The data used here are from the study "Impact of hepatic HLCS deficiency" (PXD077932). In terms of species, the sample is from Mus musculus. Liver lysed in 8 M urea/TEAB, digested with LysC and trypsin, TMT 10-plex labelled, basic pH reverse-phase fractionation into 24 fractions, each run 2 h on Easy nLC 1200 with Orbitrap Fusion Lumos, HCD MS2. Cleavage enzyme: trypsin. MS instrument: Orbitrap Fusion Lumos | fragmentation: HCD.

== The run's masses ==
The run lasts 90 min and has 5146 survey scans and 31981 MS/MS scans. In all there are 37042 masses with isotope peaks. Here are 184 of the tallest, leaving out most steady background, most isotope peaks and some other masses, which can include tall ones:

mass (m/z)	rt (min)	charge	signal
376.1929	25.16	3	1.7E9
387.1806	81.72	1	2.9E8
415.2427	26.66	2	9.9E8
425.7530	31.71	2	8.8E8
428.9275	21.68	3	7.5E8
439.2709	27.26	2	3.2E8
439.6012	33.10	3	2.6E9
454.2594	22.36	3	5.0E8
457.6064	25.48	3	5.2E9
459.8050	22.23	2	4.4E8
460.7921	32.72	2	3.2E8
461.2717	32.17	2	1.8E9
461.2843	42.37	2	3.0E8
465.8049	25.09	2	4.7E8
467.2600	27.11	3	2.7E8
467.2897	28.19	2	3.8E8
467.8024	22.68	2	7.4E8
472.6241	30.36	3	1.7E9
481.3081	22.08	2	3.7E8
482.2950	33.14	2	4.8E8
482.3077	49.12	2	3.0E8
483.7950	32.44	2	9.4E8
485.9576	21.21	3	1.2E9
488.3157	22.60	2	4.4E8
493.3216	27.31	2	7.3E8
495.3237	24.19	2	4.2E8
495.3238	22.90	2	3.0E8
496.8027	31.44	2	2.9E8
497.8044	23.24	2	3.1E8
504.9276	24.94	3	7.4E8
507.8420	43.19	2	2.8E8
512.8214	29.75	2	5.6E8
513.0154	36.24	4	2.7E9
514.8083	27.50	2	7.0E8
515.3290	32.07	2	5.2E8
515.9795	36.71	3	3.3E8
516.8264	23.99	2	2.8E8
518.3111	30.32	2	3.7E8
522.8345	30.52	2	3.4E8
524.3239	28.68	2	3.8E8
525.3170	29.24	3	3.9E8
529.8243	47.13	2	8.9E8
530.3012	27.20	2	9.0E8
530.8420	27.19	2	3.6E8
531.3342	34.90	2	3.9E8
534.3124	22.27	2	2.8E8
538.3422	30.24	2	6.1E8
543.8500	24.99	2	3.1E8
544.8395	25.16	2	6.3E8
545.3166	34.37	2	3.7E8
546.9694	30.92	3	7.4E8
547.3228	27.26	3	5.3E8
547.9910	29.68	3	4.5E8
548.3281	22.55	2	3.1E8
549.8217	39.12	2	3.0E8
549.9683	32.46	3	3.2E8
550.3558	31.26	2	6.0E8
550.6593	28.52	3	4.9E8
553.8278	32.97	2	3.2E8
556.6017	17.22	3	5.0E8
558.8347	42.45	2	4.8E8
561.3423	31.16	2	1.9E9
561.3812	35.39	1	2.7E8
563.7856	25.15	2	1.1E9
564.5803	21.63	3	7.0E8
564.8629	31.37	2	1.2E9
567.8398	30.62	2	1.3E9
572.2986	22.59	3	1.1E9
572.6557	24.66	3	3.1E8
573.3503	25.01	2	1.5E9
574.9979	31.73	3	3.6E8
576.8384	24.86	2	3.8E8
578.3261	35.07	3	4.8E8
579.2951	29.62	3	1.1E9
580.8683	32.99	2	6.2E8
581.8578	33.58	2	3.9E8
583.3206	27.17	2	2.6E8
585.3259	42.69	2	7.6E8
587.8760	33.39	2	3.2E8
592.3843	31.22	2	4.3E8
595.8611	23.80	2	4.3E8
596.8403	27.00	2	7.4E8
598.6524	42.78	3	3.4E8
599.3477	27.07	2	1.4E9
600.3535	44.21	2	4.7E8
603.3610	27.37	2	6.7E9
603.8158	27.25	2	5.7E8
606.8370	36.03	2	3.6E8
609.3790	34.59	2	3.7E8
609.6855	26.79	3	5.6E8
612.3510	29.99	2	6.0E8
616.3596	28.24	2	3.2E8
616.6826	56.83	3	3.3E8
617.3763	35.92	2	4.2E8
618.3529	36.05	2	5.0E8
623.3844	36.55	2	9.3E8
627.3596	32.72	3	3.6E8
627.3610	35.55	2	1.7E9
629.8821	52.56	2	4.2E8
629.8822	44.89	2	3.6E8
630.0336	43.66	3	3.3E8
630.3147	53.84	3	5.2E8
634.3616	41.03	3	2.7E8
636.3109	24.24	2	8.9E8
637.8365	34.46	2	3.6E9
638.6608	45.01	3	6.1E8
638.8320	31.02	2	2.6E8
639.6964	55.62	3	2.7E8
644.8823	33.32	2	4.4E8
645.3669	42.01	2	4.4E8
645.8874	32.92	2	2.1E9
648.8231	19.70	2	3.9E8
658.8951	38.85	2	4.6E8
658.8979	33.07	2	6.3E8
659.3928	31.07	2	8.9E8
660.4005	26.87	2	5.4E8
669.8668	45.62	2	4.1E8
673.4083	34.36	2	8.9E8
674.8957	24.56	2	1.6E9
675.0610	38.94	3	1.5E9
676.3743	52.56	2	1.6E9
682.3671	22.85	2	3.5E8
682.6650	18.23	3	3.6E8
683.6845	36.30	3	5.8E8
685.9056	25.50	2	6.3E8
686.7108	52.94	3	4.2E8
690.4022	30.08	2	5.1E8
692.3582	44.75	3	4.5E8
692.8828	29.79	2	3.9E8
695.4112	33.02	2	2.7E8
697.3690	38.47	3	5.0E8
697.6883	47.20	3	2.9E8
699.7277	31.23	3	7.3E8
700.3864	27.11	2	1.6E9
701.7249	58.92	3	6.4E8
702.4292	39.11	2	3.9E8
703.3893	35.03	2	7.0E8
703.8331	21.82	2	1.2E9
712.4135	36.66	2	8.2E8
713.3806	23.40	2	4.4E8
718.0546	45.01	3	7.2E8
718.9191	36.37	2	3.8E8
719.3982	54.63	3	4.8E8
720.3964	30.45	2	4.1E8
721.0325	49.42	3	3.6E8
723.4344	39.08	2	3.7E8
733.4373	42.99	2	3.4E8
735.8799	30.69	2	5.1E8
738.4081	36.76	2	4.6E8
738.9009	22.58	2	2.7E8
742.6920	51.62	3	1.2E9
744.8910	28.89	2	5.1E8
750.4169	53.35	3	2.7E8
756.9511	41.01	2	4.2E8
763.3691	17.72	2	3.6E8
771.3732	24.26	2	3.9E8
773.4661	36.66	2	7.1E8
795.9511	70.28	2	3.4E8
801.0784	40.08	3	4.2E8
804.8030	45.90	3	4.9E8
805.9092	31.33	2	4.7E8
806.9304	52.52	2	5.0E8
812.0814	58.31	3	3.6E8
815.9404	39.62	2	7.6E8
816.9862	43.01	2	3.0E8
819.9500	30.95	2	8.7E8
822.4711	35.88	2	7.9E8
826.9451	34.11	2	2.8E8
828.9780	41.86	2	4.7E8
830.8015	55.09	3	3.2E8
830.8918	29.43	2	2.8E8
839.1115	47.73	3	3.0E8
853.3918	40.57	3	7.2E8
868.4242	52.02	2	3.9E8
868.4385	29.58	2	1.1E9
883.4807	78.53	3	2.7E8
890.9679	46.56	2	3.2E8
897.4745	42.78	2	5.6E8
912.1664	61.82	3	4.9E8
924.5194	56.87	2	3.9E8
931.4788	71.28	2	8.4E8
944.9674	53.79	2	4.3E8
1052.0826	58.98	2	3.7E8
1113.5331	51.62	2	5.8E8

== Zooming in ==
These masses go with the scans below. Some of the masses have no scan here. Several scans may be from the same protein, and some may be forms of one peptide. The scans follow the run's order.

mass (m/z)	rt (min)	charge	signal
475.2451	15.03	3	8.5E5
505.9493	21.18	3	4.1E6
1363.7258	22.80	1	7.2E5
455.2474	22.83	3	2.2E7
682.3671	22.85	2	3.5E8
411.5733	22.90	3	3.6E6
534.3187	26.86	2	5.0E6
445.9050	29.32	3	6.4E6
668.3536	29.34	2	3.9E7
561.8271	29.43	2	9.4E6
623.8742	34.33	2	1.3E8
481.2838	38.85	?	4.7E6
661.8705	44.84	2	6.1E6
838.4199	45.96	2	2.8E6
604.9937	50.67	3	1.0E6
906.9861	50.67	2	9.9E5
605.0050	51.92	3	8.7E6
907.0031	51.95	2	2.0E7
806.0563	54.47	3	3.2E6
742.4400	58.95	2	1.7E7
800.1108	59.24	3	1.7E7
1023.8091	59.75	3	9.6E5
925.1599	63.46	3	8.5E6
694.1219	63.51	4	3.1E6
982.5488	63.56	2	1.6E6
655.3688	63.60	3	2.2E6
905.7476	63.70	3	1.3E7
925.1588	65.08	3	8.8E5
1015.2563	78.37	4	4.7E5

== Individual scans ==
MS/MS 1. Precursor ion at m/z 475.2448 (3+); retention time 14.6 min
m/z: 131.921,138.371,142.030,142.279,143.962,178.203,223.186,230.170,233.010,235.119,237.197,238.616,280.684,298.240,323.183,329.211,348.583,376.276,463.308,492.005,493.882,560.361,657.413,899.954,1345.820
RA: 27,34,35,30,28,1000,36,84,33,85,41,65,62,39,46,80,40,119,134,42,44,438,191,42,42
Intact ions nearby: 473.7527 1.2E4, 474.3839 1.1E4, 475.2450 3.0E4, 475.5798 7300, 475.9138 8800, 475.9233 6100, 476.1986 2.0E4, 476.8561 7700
Leading candidate: unassigned

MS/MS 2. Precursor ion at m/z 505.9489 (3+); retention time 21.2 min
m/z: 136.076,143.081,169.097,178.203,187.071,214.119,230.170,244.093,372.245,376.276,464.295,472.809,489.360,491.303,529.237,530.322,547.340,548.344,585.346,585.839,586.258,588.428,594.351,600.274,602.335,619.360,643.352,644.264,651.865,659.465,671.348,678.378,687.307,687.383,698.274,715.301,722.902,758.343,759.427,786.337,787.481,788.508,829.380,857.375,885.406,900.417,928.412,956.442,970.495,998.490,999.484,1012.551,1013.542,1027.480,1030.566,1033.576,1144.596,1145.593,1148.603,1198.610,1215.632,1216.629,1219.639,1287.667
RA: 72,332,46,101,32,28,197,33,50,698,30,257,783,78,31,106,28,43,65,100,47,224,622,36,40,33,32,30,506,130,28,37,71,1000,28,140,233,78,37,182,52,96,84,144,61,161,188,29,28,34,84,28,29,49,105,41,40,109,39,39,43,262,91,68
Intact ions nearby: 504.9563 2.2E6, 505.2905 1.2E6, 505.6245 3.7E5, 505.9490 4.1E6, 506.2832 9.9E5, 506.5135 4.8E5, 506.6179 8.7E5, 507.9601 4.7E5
Leading candidate: AAADQDREAVLK(tmt) (99%)
Ions assigned: y10(2+) 687.383, y2 489.360, y1 376.276, y8(2+) 594.351, y9(2+) 651.865, b2 143.081, y6(2+) 472.809, y11(2+) 722.902, y3 588.428, cleaved tag 230.170, b9 928.412, a9 900.417, b8 857.375, y4 659.465, y7(2+) 530.322, y8-NH3(2+) 585.839, y5 788.508, a10 999.484, a8 829.380, y8-H2O(2+) 585.346, b10 1027.480, y10-H2O(2+) 678.378, internal-DQ 244.093, internal-AD 187.071, y9-NH3(2+) 643.352, internal-QDRE 529.237, y6-NH3(2+) 464.295, b3 214.119

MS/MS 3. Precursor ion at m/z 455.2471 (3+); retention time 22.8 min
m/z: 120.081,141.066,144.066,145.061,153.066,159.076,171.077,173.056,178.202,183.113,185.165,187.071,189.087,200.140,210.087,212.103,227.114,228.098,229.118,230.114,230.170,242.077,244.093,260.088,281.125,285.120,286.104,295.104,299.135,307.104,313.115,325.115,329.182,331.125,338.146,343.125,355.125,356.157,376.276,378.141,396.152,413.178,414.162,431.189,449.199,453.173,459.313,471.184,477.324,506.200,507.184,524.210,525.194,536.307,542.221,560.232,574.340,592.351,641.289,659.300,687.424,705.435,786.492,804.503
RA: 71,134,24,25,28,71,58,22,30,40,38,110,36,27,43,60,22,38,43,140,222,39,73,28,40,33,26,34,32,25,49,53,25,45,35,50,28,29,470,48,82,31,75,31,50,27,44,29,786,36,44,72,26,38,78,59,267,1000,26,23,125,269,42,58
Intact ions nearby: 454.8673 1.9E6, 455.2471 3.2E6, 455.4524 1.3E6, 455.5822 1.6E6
Leading candidate: ADGSTQVIDTK(tmt) (99%)
Ions assigned: y3 592.351, y2 477.324, y1 376.276, y4 705.435, y3-H2O 574.340, cleaved tag 230.170, internal-TQ 230.114, y4-H2O 687.424, b2 187.071, b6-H2O 542.221, b5-H2O 414.162, b3 244.093, a2 159.076, internal-TQ-H2O 212.103, b6 560.232, y5 804.503, internal-ST-H2O 171.077, b4-H2O 313.115, b4 331.125, y2-H2O 459.313, internal-ID 229.118, y5-H2O 786.492, internal-DGS-H2O 242.077, internal-ST 189.087, internal-DGS 260.088, b7-H2O 641.289, internal-GS 145.061, internal-TQV 329.182, b7 659.300, internal-DG 173.056

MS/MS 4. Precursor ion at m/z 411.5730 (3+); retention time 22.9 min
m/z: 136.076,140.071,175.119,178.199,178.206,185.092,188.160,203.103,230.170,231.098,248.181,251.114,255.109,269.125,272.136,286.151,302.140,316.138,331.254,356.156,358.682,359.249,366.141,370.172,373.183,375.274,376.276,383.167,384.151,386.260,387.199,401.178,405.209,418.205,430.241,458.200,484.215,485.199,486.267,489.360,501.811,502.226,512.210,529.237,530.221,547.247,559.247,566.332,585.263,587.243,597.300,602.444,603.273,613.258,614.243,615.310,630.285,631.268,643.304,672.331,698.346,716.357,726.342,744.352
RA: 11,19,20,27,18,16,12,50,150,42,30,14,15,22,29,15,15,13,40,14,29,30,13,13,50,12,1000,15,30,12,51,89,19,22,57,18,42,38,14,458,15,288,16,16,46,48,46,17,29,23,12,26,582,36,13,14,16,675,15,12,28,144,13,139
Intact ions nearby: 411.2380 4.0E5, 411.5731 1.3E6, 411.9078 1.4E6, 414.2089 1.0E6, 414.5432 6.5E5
Leading candidate: TERDELLK(tmt) (99%)
Ions assigned: y1 376.276, b5 631.268, a5 603.273, y2 489.360, b4 502.226, cleaved tag 230.170, a6 716.357, b6 744.352, internal-ERD 401.178, b3 387.199, a2 203.103, internal-ERDE 530.221, b4-H2O 484.215, b2 231.098, b4-NH3 485.199, b5-H2O 613.258, y1-NH3 359.249, internal-RD 272.136, y3 602.444, y7(2+) 566.332, internal-ERD-H2O 383.167, internal-ER 286.151, y6(2+) 501.811, b6-H2O 726.342, b5-NH3 614.243, b3-NH3 370.172, b5(2+) 316.138

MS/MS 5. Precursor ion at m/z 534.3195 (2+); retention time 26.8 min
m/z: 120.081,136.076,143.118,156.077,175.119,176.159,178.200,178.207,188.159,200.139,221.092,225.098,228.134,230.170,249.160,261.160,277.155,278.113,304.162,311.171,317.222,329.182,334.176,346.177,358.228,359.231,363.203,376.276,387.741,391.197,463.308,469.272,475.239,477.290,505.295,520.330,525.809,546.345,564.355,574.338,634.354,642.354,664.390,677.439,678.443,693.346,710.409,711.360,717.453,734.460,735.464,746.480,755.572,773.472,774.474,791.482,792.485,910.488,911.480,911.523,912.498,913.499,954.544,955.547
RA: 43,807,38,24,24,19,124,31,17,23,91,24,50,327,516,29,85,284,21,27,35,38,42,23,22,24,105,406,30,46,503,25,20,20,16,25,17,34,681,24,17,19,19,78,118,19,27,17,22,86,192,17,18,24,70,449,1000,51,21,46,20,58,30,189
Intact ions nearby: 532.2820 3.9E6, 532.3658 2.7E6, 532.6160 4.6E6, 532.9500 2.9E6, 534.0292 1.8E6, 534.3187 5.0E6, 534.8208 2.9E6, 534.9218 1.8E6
Leading candidate: IYGGLTSK(tmt) (99%)
Ions assigned: Y immonium 136.076, y3 564.355, a2 249.160, y2 463.308, y6 791.482, y1 376.276, cleaved tag 230.170, internal-YGG 278.113, a4 363.203, internal-YG 221.092, y5 734.460, b2 277.155, y4 677.439, internal-GGL 228.134, b4 391.197, b3 334.176, internal-GGLT 329.182, y3-H2O 546.345, y7 954.544, y6-H2O 773.472, parent-NH3(2+) 525.809

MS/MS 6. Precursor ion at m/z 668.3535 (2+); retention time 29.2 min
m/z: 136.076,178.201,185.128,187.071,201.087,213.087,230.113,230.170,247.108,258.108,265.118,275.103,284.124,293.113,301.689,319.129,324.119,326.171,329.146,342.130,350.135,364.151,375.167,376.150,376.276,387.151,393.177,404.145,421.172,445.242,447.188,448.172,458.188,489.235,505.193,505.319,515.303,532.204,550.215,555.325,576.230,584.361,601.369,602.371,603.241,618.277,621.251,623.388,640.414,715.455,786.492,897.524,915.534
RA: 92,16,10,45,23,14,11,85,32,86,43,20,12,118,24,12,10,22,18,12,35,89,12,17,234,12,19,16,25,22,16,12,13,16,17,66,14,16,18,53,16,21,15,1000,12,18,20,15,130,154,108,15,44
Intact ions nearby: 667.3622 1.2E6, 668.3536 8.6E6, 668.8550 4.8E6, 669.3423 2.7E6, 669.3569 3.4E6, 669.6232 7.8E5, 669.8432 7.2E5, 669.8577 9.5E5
Leading candidate: AGEYEALPEK(tmt) (99%)
Ions assigned: y3 602.371, y1 376.276, y4 715.455, internal-EY 293.113, y5 786.492, Y immonium 136.076, internal-YEA 364.151, b3 258.108, cleaved tag 230.170, y2 505.319, internal-GE 187.071, y6 915.534, internal-EY-CO 265.118, internal-GEY 350.135, b4 421.172, internal-EA 201.087, y3-H2O 584.361, internal-EY-H2O 275.103, b6 621.251, a4 393.177, b5 550.215, b5-H2O 532.204, y6-H2O 897.524, b6-H2O 603.241, a3 230.113, internal-AL 185.128

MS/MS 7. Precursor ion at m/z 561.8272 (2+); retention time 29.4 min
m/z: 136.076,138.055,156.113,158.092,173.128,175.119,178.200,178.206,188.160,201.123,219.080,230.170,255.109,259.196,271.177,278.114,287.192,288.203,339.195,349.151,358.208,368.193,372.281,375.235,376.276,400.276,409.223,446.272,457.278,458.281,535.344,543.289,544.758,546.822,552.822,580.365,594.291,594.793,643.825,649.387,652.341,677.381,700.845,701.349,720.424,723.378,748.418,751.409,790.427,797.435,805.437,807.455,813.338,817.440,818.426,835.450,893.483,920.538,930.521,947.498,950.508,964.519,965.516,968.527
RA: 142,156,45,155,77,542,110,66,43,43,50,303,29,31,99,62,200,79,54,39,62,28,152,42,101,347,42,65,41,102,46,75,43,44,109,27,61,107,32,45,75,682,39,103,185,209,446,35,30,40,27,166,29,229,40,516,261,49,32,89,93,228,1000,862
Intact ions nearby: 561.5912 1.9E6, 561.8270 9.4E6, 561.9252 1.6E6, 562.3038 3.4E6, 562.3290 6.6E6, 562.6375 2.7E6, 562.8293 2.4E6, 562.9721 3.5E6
Leading candidate: (tmt)-GIYNASLR (99%)
Ions assigned: b4 677.381, y1 175.119, b6 835.450, b5 748.418, b2 400.276, cleaved tag 230.170, b6-H2O 817.440, y6 723.378, b1 287.192, a5 720.424, a6 807.455, y1-NH3 158.092, a2 372.281, Y immonium 136.076, parent-H2O(2+) 552.822, y2-NH3 271.177, y2 288.203, internal-SL-CO 173.128, y5-NH3 543.289, y4 446.272, internal-YN 278.114, y3-NH3 358.208, a3 535.344, a4 649.387, internal-SL 201.123, y3 375.235, b6-NH3 818.426, internal-YNA 349.151, b7-H2O 930.521, a1 259.196

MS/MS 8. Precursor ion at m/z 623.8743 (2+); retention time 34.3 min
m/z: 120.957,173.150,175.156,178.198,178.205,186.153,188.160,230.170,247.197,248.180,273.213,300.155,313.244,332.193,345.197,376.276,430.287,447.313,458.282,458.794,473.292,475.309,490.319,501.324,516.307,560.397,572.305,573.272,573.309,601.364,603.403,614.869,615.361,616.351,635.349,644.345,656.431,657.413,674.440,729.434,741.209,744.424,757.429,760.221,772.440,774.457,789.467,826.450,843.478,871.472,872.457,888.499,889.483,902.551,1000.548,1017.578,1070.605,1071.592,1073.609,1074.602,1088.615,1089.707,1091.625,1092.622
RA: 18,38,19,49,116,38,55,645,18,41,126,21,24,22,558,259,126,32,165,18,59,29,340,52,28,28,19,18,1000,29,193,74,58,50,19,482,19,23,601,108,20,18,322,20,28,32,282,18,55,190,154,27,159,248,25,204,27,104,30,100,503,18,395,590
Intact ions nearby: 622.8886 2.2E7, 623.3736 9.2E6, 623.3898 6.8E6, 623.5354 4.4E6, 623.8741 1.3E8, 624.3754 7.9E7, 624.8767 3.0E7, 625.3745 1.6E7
Leading candidate: (tmt)-DIDALNK(tmt) (99%)
Ions assigned: b3 573.309, cleaved tag 230.170, y4 674.440, b1 345.197, b4 644.345, y2 490.319, b5 757.429, y5 789.467, y1 376.276, y6 902.551, y3 603.403, b6 871.472, b2 458.282, a2 430.287, a5 729.434, parent-H2O(2+) 614.869, y2-NH3 473.292, parent-NH3(2+) 615.361, a6 843.478, a4 616.351, y5-NH3 772.440, y4-NH3 657.413, internal-IDA 300.155, y4-H2O 656.431

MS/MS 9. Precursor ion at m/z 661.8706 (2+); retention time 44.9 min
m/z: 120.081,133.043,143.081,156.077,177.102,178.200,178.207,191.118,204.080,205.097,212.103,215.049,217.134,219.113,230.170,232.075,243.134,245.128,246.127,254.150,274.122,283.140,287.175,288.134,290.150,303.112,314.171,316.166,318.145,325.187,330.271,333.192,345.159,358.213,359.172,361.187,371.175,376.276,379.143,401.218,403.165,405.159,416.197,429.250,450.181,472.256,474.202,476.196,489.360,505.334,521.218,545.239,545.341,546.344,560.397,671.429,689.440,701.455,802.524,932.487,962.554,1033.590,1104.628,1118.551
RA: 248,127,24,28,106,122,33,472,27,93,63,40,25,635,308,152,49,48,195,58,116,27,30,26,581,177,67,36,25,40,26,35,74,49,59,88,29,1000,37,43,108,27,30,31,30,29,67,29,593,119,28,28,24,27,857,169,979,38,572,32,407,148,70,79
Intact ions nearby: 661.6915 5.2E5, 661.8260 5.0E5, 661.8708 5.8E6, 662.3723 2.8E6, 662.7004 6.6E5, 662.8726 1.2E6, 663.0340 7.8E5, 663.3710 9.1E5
Leading candidate: AFAAC(cam)LEAIK(tmt) (99%)
Ions assigned: y1 376.276, y4 689.440, y3 560.397, b2 219.113, y2 489.360, b3 290.150, y5 802.524, a2 191.118, y6 962.554, cleaved tag 230.170, F immonium 120.081, internal-C(cam)L-CO 246.127, internal-AAC(cam) 303.112, y4-H2O 671.429, internal-AC(cam) 232.075, y7 1033.590, C(cam) immonium 133.043, internal-C(cam)L 274.122, internal-C(cam)LE 403.165, b4 361.187, internal-AC(cam)L 345.159, y8 1104.628, internal-LEA 314.171, internal-AC(cam)LE 474.202, internal-LE 243.134, a4 333.192, internal-AAC(cam)L 416.197, internal-FAAC(cam) 450.181, b5 521.218, internal-AC(cam)-CO 204.080, internal-AA 143.081

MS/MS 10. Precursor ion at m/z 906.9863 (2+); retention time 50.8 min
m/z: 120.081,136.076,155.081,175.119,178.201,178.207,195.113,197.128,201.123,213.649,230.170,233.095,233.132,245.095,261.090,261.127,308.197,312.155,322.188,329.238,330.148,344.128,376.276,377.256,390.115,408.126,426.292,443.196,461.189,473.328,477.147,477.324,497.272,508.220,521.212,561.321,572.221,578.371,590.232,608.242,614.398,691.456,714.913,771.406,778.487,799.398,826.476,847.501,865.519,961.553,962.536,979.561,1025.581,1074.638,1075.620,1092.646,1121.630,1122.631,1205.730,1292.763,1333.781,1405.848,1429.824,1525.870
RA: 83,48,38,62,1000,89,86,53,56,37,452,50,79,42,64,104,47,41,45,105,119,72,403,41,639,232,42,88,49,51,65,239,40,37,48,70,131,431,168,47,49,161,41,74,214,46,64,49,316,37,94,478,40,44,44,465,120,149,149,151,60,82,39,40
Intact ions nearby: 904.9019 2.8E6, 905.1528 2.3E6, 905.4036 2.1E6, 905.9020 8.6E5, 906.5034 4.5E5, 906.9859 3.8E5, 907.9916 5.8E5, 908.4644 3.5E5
Leading candidate: EMM(ox)LSIINSSITTK(tmt) (98%)
Ions assigned: b3-H2O 390.115, y7 979.561, y8 1092.646, cleaved tag 230.170, y3 578.371, y1 376.276, y6 865.519, y2 477.324, b3 408.126, y5 778.487, b5-H2O 590.232, y4 691.456, y10 1292.763, y9 1205.730, internal-M(ox)L 261.127, y7-NH3 962.536, y11 1405.848, internal-M(ox)L-CO 233.132, b3-CH4SO 344.128, b2 261.090, internal-LS 201.123, a2 233.095, y6-H2O 847.501, b4 521.212, b5 608.242, y8-H2O 1074.638, y8-NH3 1075.620, y7-H2O 961.553

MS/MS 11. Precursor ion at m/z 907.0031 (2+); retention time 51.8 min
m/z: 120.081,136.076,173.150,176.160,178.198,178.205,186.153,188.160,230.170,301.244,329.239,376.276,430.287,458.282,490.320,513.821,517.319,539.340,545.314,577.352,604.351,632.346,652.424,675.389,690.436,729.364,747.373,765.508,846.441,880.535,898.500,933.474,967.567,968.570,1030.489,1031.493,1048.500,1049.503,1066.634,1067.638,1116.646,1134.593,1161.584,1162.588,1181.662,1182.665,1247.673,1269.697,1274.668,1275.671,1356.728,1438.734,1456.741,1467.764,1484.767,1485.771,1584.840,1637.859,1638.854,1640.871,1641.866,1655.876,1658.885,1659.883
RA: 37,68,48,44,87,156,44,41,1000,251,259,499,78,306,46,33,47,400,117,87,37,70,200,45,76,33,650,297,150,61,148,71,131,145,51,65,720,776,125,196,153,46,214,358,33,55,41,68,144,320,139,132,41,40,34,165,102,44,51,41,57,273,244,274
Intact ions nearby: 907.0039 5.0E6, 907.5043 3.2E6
Leading candidate: (tmt)-VESSDVSDLLYK(tmt) (99%)
Ions assigned: cleaved tag 230.170, b8 M+1 1049.503, b8 1048.500, b5 747.373, y1 376.276, y2 539.340, b2 458.282, y4 765.508, b1 329.239, a1 301.244, b9 1161.584, y3 652.424, b6 846.441, parent-NH3(2+) 898.500, y6 M+1 968.570, b10 1274.668, y6 967.567, y7 1066.634, b3 545.314, a2 430.287, b7 933.474, b4 632.346, Y immonium 136.076, b8-H2O M+1 1031.493, y5 880.535, b8-H2O 1030.489, a3 517.319, a4 604.351, y11 1484.767, b5-H2O 729.364, y8 1181.662

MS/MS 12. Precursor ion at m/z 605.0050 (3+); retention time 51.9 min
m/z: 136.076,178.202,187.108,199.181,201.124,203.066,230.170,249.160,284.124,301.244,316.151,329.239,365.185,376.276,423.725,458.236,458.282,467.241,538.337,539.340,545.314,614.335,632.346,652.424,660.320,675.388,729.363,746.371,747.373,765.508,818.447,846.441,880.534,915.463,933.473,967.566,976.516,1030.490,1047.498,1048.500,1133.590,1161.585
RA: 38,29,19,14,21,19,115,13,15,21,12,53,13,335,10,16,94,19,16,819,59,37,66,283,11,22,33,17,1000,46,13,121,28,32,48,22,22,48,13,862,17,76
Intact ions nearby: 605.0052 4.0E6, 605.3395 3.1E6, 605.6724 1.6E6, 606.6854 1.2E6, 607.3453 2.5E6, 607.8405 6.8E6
The same neutral mass as scan 11, in a different charge state and at about the same time. Recurring here: that scan's b8, b9, y1, y2, y3, y4, y5 and y6.
Leading candidate: (tmt)-VESSDVSDLLYK(tmt) (99%)
Ions assigned: b5 747.373, b8 1048.500, y2 539.340, y1 376.276, y3 652.424, b6 846.441, cleaved tag 230.170, b2 458.282, b9 1161.585, b4 632.346, b3 545.314, b1 329.239, b7 933.473, b8-H2O 1030.490, y4 765.508, Y immonium 136.076, b4-H2O 614.335, b5-H2O 729.363, b7-H2O 915.463, y5 880.534, y6 967.566, a1 301.244, internal-SD 203.066, internal-VS 187.108, a9 1133.590, a6 818.447, internal-SDL 316.151

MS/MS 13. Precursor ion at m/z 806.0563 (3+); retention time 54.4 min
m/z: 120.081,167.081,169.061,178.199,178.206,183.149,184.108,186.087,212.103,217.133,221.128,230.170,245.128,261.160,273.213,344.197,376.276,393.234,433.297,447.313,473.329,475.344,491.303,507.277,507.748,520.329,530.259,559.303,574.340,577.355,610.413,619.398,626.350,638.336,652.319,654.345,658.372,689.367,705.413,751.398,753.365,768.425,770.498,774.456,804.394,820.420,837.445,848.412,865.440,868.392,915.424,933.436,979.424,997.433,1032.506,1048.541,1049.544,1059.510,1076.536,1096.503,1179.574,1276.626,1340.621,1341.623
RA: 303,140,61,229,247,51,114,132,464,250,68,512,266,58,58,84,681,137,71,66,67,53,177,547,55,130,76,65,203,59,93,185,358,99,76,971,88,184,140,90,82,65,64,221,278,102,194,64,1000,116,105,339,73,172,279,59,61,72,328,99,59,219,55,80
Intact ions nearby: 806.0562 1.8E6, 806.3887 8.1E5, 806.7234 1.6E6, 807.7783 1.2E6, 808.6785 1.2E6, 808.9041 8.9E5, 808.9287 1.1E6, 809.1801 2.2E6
Leading candidate: (tmt)-YNFPNPNPFVEDDM(ox)DK(tmt) (99%)
Ions assigned: b5 865.440, b3 654.345, y1 376.276, b2 507.277, cleaved tag 230.170, internal-PN 212.103, a3 626.350, y6-CH4SO 933.436, b7 1076.536, F immonium 120.081, y7-CH4SO 1032.506, y5-CH4SO 804.394, internal-FP 245.128, internal-FP-CO 217.133, y9-CH4SO 1276.626, y3-CH4SO 574.340, a5 837.445, y4-CH4SO 689.367, y2 491.303, y6 997.433, b1 393.234, y5 868.392, internal-PN-CO 184.108, y7 1096.503, y3 638.336, b4 751.398, internal-PFV 344.197, y4 753.365, y9 M+1 1341.623, y6-H2O 979.424, b7-NH3 1059.510, b5-NH3 848.412, a7 M+1 1049.544, a7 1048.541, y8-CH4SO 1179.574, y9 1340.621

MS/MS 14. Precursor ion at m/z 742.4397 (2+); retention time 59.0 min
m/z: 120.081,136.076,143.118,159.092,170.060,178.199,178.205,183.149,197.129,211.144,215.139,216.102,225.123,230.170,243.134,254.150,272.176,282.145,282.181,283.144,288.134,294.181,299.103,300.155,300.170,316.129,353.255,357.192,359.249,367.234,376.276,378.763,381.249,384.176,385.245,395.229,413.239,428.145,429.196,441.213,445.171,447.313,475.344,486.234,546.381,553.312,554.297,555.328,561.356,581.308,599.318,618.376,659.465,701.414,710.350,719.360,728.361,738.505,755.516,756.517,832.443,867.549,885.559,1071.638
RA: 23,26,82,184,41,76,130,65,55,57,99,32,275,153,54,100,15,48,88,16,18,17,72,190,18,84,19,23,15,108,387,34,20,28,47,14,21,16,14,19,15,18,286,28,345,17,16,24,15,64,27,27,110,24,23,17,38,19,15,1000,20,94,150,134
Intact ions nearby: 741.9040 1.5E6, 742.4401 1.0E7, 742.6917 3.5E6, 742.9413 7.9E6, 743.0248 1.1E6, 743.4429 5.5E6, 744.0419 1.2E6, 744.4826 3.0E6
Leading candidate: ELGIWEPLAVK(tmt) (99%)
Ions assigned: y5 756.517, y1 376.276, y3 546.381, y2 475.344, b2-H2O 225.123, b3 300.155, W immonium 159.092, cleaved tag 230.170, y6 885.559, y7 1071.638, y4 659.465, a2 215.139, y6-H2O 867.549, internal-PLA 282.181, internal-WE 316.129, internal-PL-CO 183.149, b5-H2O 581.308, internal-PL 211.144, b2 243.134, b3-H2O 282.145, a4 385.245, b6 728.361, y5(2+) 378.763, internal-GIWE 486.234, b5 599.318, internal-GIW 357.192, b6-H2O 710.350, b4 413.239, internal-PLAV 381.249, internal-WE-CO 288.134, internal-IW 300.170, y1-NH3 359.249, internal-IW-CO 272.176, b4-H2O 395.229

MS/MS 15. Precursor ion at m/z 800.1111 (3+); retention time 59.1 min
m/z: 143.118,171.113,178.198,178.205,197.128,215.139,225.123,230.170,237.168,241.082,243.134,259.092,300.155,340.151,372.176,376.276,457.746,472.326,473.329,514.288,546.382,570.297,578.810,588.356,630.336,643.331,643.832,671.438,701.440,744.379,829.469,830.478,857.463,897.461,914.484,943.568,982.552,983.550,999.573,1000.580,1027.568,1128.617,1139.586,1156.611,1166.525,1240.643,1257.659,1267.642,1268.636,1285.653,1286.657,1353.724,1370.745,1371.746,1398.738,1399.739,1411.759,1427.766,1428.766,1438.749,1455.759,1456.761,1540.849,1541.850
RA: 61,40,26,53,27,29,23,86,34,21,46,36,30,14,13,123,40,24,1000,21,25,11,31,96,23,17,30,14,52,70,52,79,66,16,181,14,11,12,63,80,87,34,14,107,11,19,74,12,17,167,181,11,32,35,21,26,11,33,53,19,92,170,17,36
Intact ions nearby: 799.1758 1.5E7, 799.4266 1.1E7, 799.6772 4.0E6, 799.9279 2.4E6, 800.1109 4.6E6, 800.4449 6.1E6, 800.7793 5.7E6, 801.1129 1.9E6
Leading candidate: RPFTQNLGLEELGIELDPK(tmt) (99%)
Ions assigned: y2 473.329, b11 M+1 1286.657, b8 914.484, b11 1285.653, y1 376.276, b10 1156.611, y3 588.356, b13 1455.759, b9 1027.568, cleaved tag 230.170, y7 1000.580, y5 830.478, a11 1257.659, b6 744.379, b7 857.463, a9 999.573, internal-LG-CO 143.118, a13 M+1 1428.766, a7 829.469, y4 701.440, internal-LE 243.134, internal-LG 171.113, b8(2+) 457.746, y12 1541.850, internal-EE 259.092, y10 1371.746, y2(2+) 237.168, a10 1128.617, a13 1427.766, a12 1370.745, b10(2+) 578.810, internal-GLE 300.155, internal-LE-CO 215.139, b12 M+1 1399.739, internal-LE-H2O 225.123, b5 630.336, internal-EE-H2O 241.082, b12 1398.738, b9(2+) 514.288, b11-NH3 1268.636, b11(2+) 643.331, b8-NH3 897.461, b10-NH3 1139.586, y6 943.568, internal-LEE 372.176, b11-H2O 1267.642, b10-NH3(2+) 570.297

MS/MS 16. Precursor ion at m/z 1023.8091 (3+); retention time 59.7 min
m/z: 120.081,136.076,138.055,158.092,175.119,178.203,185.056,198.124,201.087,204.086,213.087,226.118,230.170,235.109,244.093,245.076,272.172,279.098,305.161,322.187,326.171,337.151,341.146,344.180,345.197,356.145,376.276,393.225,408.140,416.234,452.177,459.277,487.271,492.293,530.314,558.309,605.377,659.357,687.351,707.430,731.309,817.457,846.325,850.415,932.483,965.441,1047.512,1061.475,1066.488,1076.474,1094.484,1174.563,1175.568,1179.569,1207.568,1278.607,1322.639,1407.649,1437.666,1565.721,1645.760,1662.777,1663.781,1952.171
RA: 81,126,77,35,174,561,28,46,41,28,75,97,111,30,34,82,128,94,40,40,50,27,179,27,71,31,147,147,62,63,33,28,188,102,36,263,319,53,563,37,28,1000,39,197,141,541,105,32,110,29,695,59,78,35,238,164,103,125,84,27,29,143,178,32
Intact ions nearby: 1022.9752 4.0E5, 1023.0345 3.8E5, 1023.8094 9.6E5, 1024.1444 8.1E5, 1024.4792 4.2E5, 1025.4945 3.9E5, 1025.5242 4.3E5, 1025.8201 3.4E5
Leading candidate: (tmt)-DAAAEYDELAEPQDFQDDPDIVAFR (99%)
Ions assigned: y7 817.457, b8 1094.484, b5 687.351, b7 965.441, y5 605.377, b4 558.309, b9 1207.568, b6 850.415, b3 487.271, internal-PQD 341.146, y14 M+1 1663.781, y1 175.119, b10 1278.607, y3 393.225, y14 1662.777, y8 932.483, Y immonium 136.076, b11 1407.649, cleaved tag 230.170, a8 1066.488, y9 1047.512, y11 1322.639, y4 492.293, internal-PQ 226.118, internal-YD 279.098, y12 1437.666, internal-DE 245.076, F immonium 120.081, y10 1175.568, internal-DP 213.087, b1 345.197, b2 416.234, internal-EYD 408.140, a5 659.357, internal-PDI 326.171, internal-PQ-CO 198.124, internal-AE 201.087, y2 322.187, y2-NH3 305.161, a4 530.314, a9 1179.569, y1-NH3 158.092, internal-QD 244.093, y14-NH3 1645.760, b8-H2O 1076.474, a3 459.277, y13 1565.721

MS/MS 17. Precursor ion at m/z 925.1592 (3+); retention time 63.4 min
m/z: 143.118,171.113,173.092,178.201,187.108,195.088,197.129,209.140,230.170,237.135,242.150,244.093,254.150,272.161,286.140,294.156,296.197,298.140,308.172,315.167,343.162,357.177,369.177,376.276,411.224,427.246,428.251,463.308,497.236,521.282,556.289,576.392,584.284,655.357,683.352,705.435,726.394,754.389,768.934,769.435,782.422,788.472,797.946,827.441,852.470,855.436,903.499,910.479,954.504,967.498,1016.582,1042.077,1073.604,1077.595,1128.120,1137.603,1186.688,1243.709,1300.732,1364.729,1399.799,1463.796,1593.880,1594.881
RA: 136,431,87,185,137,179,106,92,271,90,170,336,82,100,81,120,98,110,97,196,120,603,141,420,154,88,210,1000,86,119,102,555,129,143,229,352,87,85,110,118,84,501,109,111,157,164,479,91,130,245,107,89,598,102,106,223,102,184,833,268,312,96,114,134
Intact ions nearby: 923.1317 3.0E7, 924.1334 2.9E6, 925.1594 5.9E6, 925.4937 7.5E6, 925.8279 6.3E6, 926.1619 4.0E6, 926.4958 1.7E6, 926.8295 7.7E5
Leading candidate: LGADVTAVEFLGHVGGIGIDM(ox)EISK(tmt) (99%)
Ions assigned: y2 463.308, y11-CH4SO 1300.732, b4 357.177, y8-CH4SO 1073.604, y3 576.392, y5-CH4SO 788.472, y6-CH4SO 903.499, b2 171.113, y1 376.276, y4 705.435, internal-GAD 244.093, y12-CH4SO 1399.799, cleaved tag 230.170, y11 1364.729, y6 967.498, y8 1137.603, y10-CH4SO 1243.709, b3 242.150, y5 852.470, a2 143.118, y14-CH4SO M+1 1594.881, internal-GADV 343.162, internal-GHV 294.156, y14-CH4SO 1593.880, y7-CH4SO 1016.582, y9-CH4SO 1186.688, internal-VTA 272.161, internal-LGH 308.172, y12 1463.796, internal-VTA-H2O 254.150, internal-ADV 286.140

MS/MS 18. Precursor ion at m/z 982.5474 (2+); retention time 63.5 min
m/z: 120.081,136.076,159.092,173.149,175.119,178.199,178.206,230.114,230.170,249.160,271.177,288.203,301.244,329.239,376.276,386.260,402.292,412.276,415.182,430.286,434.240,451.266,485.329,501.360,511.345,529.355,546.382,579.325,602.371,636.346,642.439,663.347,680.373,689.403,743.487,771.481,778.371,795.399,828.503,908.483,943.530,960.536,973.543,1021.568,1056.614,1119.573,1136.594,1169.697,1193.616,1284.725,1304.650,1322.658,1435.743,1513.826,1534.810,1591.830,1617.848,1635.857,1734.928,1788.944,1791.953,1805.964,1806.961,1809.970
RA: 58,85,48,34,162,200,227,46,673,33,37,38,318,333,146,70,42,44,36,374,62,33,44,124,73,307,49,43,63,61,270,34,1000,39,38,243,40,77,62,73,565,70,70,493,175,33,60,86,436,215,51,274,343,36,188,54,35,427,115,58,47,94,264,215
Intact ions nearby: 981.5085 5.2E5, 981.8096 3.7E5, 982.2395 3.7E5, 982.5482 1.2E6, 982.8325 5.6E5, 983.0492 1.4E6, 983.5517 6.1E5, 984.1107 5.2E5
Leading candidate: (tmt)-VTVLEGDILDTQYLR (99%)
Ions assigned: y5 680.373, cleaved tag 230.170, b7 943.530, y8 1021.568, y10 1193.616, y14 1635.857, b2 430.286, y12 1435.743, b1 329.239, a1 301.244, b3 529.355, y11 1322.658, b4 642.439, b5 771.481, b10 1284.725, y13 1534.810, b8 1056.614, y1 175.119, a3 501.360, b9 1169.697, Y immonium 136.076, y6 795.399, y7 908.483, b3-H2O 511.345, parent-H2O(2+) 973.543, b6 828.503, y3-NH3 434.240, y9 1136.594, y11-H2O 1304.650, internal-TQ 230.114, b2-H2O 412.276, y4 579.325, a2 402.292, y6-NH3 778.371, y2 288.203, a5 743.487, y2-NH3 271.177, internal-LEGD 415.182, b12 1513.826, y14-H2O 1617.848, y5-NH3 663.347, y9-NH3 1119.573, y3 451.266

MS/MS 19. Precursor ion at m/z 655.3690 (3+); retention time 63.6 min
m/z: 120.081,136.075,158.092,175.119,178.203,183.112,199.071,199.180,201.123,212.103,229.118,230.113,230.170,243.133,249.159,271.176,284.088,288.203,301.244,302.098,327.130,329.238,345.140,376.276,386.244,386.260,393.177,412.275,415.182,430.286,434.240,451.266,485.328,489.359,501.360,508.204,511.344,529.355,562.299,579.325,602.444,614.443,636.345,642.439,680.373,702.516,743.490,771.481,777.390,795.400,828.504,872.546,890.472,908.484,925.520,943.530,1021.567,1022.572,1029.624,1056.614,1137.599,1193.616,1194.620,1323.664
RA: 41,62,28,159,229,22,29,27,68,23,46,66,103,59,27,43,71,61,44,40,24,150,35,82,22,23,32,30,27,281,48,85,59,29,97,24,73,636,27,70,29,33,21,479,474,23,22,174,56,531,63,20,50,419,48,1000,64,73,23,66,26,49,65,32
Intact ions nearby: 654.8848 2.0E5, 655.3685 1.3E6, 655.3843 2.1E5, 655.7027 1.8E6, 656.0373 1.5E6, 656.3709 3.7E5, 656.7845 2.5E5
The same neutral mass as scan 18, at another charge and at about the same time. The peaks in common include scan 18's y2, y3, y4, y5, y6, y7, y8 and y10.
Leading candidate: (tmt)-VTVLEGDILDTQYLR (99%)
Ions assigned: b7 943.530, b3 529.355, y6 795.400, b4 642.439, y5 680.373, y7 908.484, b2 430.286, b5 771.481, y1 175.119, b1 329.238, cleaved tag 230.170, a3 501.360, y3 451.266, b3-H2O 511.344, y8 M+1 1022.572, internal-EGD-H2O 284.088, y4 579.325, internal-TV 201.123, b8 1056.614, internal-TQ 230.113, y10 M+1 1194.620, y8 1021.567, b6 828.504, Y immonium 136.075, y2 288.203, internal-LE 243.133, y6-H2O 777.390, y7-H2O 890.472, y10 1193.616, y3-NH3 434.240, b7-H2O 925.520, internal-DI 229.118, a1 301.244, y2-NH3 271.176, internal-EGD 302.098, internal-DTQ 345.140, a4 614.443, internal-TQY 393.177, b2-H2O 412.275, y1-NH3 158.092, y4-NH3 562.299, internal-LEGD 415.182, internal-DTQ-H2O 327.130, internal-DTQY 508.204, internal-TQ-H2O 212.103, internal-TV-H2O 183.112, a5 743.490

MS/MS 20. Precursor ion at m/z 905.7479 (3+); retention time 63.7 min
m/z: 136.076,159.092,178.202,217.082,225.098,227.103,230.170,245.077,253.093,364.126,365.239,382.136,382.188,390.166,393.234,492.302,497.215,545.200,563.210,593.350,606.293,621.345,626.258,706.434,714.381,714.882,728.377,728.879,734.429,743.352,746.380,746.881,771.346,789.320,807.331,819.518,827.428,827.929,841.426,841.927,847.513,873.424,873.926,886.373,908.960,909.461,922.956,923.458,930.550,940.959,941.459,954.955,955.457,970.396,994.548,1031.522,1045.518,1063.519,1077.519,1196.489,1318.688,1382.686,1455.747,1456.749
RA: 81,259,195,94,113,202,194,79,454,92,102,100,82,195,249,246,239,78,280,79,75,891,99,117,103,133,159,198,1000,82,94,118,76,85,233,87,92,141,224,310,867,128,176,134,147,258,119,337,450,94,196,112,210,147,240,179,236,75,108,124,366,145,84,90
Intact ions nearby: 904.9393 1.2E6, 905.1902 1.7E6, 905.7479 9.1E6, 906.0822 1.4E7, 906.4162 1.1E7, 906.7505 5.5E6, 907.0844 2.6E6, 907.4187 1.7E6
Leading candidate: (tmt)-YVELLM(ox)WSDHPEYPFHDEY (99%)
Ions assigned: b4 734.429, b3 621.345, b5 847.513, internal-DH 253.093, b6-CH4SO 930.550, b9-CH4SO 1318.688, y4 563.210, W immonium 159.092, b1 393.234, b2 492.302, b6 994.548, internal-PFHD 497.215, y6 807.331, b13(2+) M+1 955.457, internal-PE 227.103, internal-PEY 390.166, cleaved tag 230.170, b12(2+) M+1 873.926, y7 970.396, b9 1382.686, b12(2+) 873.424, y9 1196.489, a4 706.434, internal-DH-CO 225.098, b13(2+) 954.955, a1 365.239, internal-HDE 382.136, internal-PFHDE 626.258, internal-DE-CO 217.082, internal-HDE-H2O 364.126, b10-CH4SO M+1 1456.749, a5 819.518, y6-H2O 789.320, b10-CH4SO 1455.747, internal-PFH 382.188, Y immonium 136.076, a3 593.350, internal-DE 245.077, y4-H2O 545.200, internal-PEYPFH 771.346

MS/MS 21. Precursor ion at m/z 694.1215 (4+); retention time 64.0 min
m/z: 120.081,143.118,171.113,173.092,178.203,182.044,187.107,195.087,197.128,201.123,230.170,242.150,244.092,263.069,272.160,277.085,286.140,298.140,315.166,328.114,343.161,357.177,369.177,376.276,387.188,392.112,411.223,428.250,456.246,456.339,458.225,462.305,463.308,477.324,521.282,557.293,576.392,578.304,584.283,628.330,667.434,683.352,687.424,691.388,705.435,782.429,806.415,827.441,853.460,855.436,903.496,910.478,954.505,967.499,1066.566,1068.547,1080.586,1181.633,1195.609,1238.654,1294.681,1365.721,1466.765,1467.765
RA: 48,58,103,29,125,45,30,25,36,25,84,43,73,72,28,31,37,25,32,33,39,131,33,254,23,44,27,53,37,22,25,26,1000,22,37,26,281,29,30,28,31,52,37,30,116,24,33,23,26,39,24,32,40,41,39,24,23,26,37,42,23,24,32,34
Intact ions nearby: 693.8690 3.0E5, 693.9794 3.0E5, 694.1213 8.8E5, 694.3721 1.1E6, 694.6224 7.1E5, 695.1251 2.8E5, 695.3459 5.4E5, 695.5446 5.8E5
The same neutral mass as scan 17, in a different charge state. Recurring here: scan 17's b2, b3, b4, y1, y2, y3, y4 and y6.
Leading candidate: LGADVTAVEFLGHVGGIGIDM(ox)EISK(tmt) (99%)
Ions assigned: y2 463.308, y3 576.392, y1 376.276, b4 357.177, y4 705.435, b2 171.113, cleaved tag 230.170, internal-GAD 244.092, internal-DM(ox) 263.069, a2 143.118, a5 428.250, F immonium 120.081, internal-DM(ox)E 392.112, b3 242.150, y6 967.499, internal-GADV 343.161, b5 456.246, y4-H2O 687.424, internal-ADV 286.140, b15 M+1 1467.765, b15 1466.765, internal-M(ox)E 277.085, internal-TA 173.092, internal-VTA 272.160, b7 628.330, b6 557.293, internal-GH 195.087, internal-VT 201.123, y6-CH4SO 903.496, internal-ADVT 387.188, y7 1080.586

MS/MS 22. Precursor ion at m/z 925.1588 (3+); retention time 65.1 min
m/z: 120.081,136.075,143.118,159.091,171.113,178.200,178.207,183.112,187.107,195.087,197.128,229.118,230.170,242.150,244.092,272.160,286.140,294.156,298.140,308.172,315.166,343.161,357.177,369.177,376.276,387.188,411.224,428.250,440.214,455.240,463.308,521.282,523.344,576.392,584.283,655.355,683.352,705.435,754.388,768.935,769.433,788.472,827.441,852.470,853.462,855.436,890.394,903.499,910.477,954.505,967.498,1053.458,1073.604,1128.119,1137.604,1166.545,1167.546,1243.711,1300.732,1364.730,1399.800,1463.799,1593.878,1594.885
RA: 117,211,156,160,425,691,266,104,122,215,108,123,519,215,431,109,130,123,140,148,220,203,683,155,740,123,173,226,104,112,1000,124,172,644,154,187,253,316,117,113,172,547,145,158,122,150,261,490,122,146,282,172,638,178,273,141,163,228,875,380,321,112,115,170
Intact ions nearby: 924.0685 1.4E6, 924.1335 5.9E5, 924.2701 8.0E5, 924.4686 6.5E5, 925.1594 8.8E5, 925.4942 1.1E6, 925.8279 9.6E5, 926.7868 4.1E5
Same precursor as scan 17, but 2 min later. Recurring here: scan 17's y2, y3, y4, y5, y6, y8, y11 and y12.
Leading candidate: LGADVTAVEFLGHVGGIGIDM(ox)EISK(tmt) (99%)
Ions assigned: y2 463.308, y11-CH4SO 1300.732, y1 376.276, b4 357.177, y3 576.392, y8-CH4SO 1073.604, y5-CH4SO 788.472, cleaved tag 230.170, y6-CH4SO 903.499, internal-GAD 244.092, b2 171.113, y11 1364.730, y12-CH4SO 1399.800, y4 705.435, y6 967.498, y8 1137.604, y10-CH4SO 1243.711, b3 242.150, internal-GADV 343.161, y14-CH4SO M+1 1594.885, y5 852.470, a2 143.118, internal-LGH 308.172, internal-ADV 286.140, internal-GHV 294.156, internal-ADVT 387.188, F immonium 120.081, y14-CH4SO 1593.878, y12 1463.799, internal-FLGH 455.240, internal-VTA 272.160

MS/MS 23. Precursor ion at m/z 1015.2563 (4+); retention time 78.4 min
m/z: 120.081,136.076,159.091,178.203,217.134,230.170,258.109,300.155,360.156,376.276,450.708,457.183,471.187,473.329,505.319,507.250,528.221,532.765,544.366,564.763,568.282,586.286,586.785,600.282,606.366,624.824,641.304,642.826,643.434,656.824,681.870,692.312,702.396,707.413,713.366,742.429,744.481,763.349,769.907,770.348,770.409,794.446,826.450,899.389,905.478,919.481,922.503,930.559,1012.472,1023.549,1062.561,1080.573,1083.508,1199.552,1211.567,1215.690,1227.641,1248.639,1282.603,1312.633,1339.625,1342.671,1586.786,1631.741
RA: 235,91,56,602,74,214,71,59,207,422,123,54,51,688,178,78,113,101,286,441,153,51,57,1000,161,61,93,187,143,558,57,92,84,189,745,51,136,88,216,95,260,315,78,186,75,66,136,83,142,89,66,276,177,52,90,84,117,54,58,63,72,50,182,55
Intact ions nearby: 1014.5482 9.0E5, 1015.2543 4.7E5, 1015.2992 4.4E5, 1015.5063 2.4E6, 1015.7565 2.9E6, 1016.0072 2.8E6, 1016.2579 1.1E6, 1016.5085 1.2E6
Leading candidate: (tmt)-AM(ox)EDAHLDAILILGEAFASEEPFDFGTQSTTEK(tmt) (99%)
Ions assigned: b9(2+) 600.282, b11(2+) 713.366, b10(2+) 656.824, b8(2+) 564.763, y1 376.276, y5 794.446, y8 1080.573, b12(2+) M+1 770.409, F immonium 120.081, b12(2+) 769.907, cleaved tag 230.170, internal-PFD 360.156, y4 707.413, y12 1586.786, y2 505.319, y3 606.366, y6 922.503, b6(2+) 450.708, y9 1227.641, b4 692.312, y7 1023.549, b5 763.349, b7(2+) 507.250, b13(2+) 826.450, y6-NH3 905.478, internal-GEA 258.109, y8-H2O 1062.561, b15(2+) 919.481, b10 1312.633, internal-LDA 300.155, b10-CH4SO 1248.639, b9 1199.552, y10 1342.671

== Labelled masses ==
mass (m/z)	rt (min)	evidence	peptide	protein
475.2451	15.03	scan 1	not assigned	-
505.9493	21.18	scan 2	AAADQDREAVLK(tmt)	Coq8a
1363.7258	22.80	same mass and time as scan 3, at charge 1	ADGSTQVIDTK(tmt)	Dld
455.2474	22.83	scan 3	ADGSTQVIDTK(tmt)	Dld
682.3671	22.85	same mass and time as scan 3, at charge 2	ADGSTQVIDTK(tmt)	Dld
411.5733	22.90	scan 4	TERDELLK(tmt)	Pdcd6ip
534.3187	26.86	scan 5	IYGGLTSK(tmt)	Pdcd6ip
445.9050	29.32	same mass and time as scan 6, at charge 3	AGEYEALPEK(tmt)	Ftcd
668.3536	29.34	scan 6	AGEYEALPEK(tmt)	Ftcd
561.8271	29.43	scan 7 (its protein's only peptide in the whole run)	(tmt)-GIYNASLR	G6pc1 (rests on one peptide)
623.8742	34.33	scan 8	(tmt)-DIDALNK(tmt)	Akr1d1
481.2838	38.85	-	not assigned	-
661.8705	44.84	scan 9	AFAAC(cam)LEAIK(tmt)	Ftcd
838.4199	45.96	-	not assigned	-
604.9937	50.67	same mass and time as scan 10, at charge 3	EMM(ox)LSIINSSITTK(tmt)	Cct3
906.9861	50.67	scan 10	EMM(ox)LSIINSSITTK(tmt)	Cct3
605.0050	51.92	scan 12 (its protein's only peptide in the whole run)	(tmt)-VESSDVSDLLYK(tmt)	Psmb8 (rests on one peptide)
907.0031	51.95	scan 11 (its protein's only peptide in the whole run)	(tmt)-VESSDVSDLLYK(tmt)	Psmb8 (rests on one peptide)
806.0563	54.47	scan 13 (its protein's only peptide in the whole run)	(tmt)-YNFPNPNPFVEDDM(ox)DK(tmt)	Eif3d (rests on one peptide)
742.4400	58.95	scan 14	ELGIWEPLAVK(tmt)	Cct3
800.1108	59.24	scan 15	RPFTQNLGLEELGIELDPK(tmt)	Dld
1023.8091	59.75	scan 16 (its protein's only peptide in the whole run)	(tmt)-DAAAEYDELAEPQDFQDDPDIVAFR	Dctn4 (rests on one peptide)
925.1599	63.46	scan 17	LGADVTAVEFLGHVGGIGIDM(ox)EISK(tmt)	Dld
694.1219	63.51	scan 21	LGADVTAVEFLGHVGGIGIDM(ox)EISK(tmt)	Dld
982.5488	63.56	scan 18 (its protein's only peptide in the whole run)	(tmt)-VTVLEGDILDTQYLR	Hsd3b2 (or a close relative) (rests on one peptide)
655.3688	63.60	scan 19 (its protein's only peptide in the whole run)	(tmt)-VTVLEGDILDTQYLR	Hsd3b2 (or a close relative) (rests on one peptide)
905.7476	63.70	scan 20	(tmt)-YVELLM(ox)WSDHPEYPFHDEY	Akr1d1
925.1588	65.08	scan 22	LGADVTAVEFLGHVGGIGIDM(ox)EISK(tmt)	Dld
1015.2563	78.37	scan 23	(tmt)-AM(ox)EDAHLDAILILGEAFASEEPFDFGTQSTTEK(tmt)	Coq8a

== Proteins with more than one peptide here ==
- Scans 2 and 23: 2 peptides of Atypical kinase COQ8A, mitochondrial (Coq8a, Q60936). These scans cover residues 525-536 and 551-583 of its 645 residues.
- Scans 3, 15, 17, 21 and 22: 3 peptides of Dihydrolipoyl dehydrogenase, mitochondrial (Dld, O08749). These scans cover residues 167-177, 235-259 and 316-334 of its 509 residues.
- Scans 4 and 5: 2 peptides of Programmed cell death 6-interacting protein (Pdcd6ip, Q9WU78). These scans cover residues 607-614 and 700-707 of its 869 residues.
- Scans 6 and 9: 2 peptides of Formimidoyltransferase-cyclodeaminase (Ftcd, Q91XD4). These scans cover residues 143-152 and 415-424 of its 541 residues.
- Scans 8 and 20: 2 peptides of Aldo-keto reductase family 1 member D1 (Akr1d1, Q8VCX1). These scans cover residues 297-303 and 307-325 of its 325 residues.
- Scans 10 and 14: 2 peptides of T-complex protein 1 subunit gamma (Cct3, P80318). These scans cover residues 150-163 and 492-502 of its 545 residues.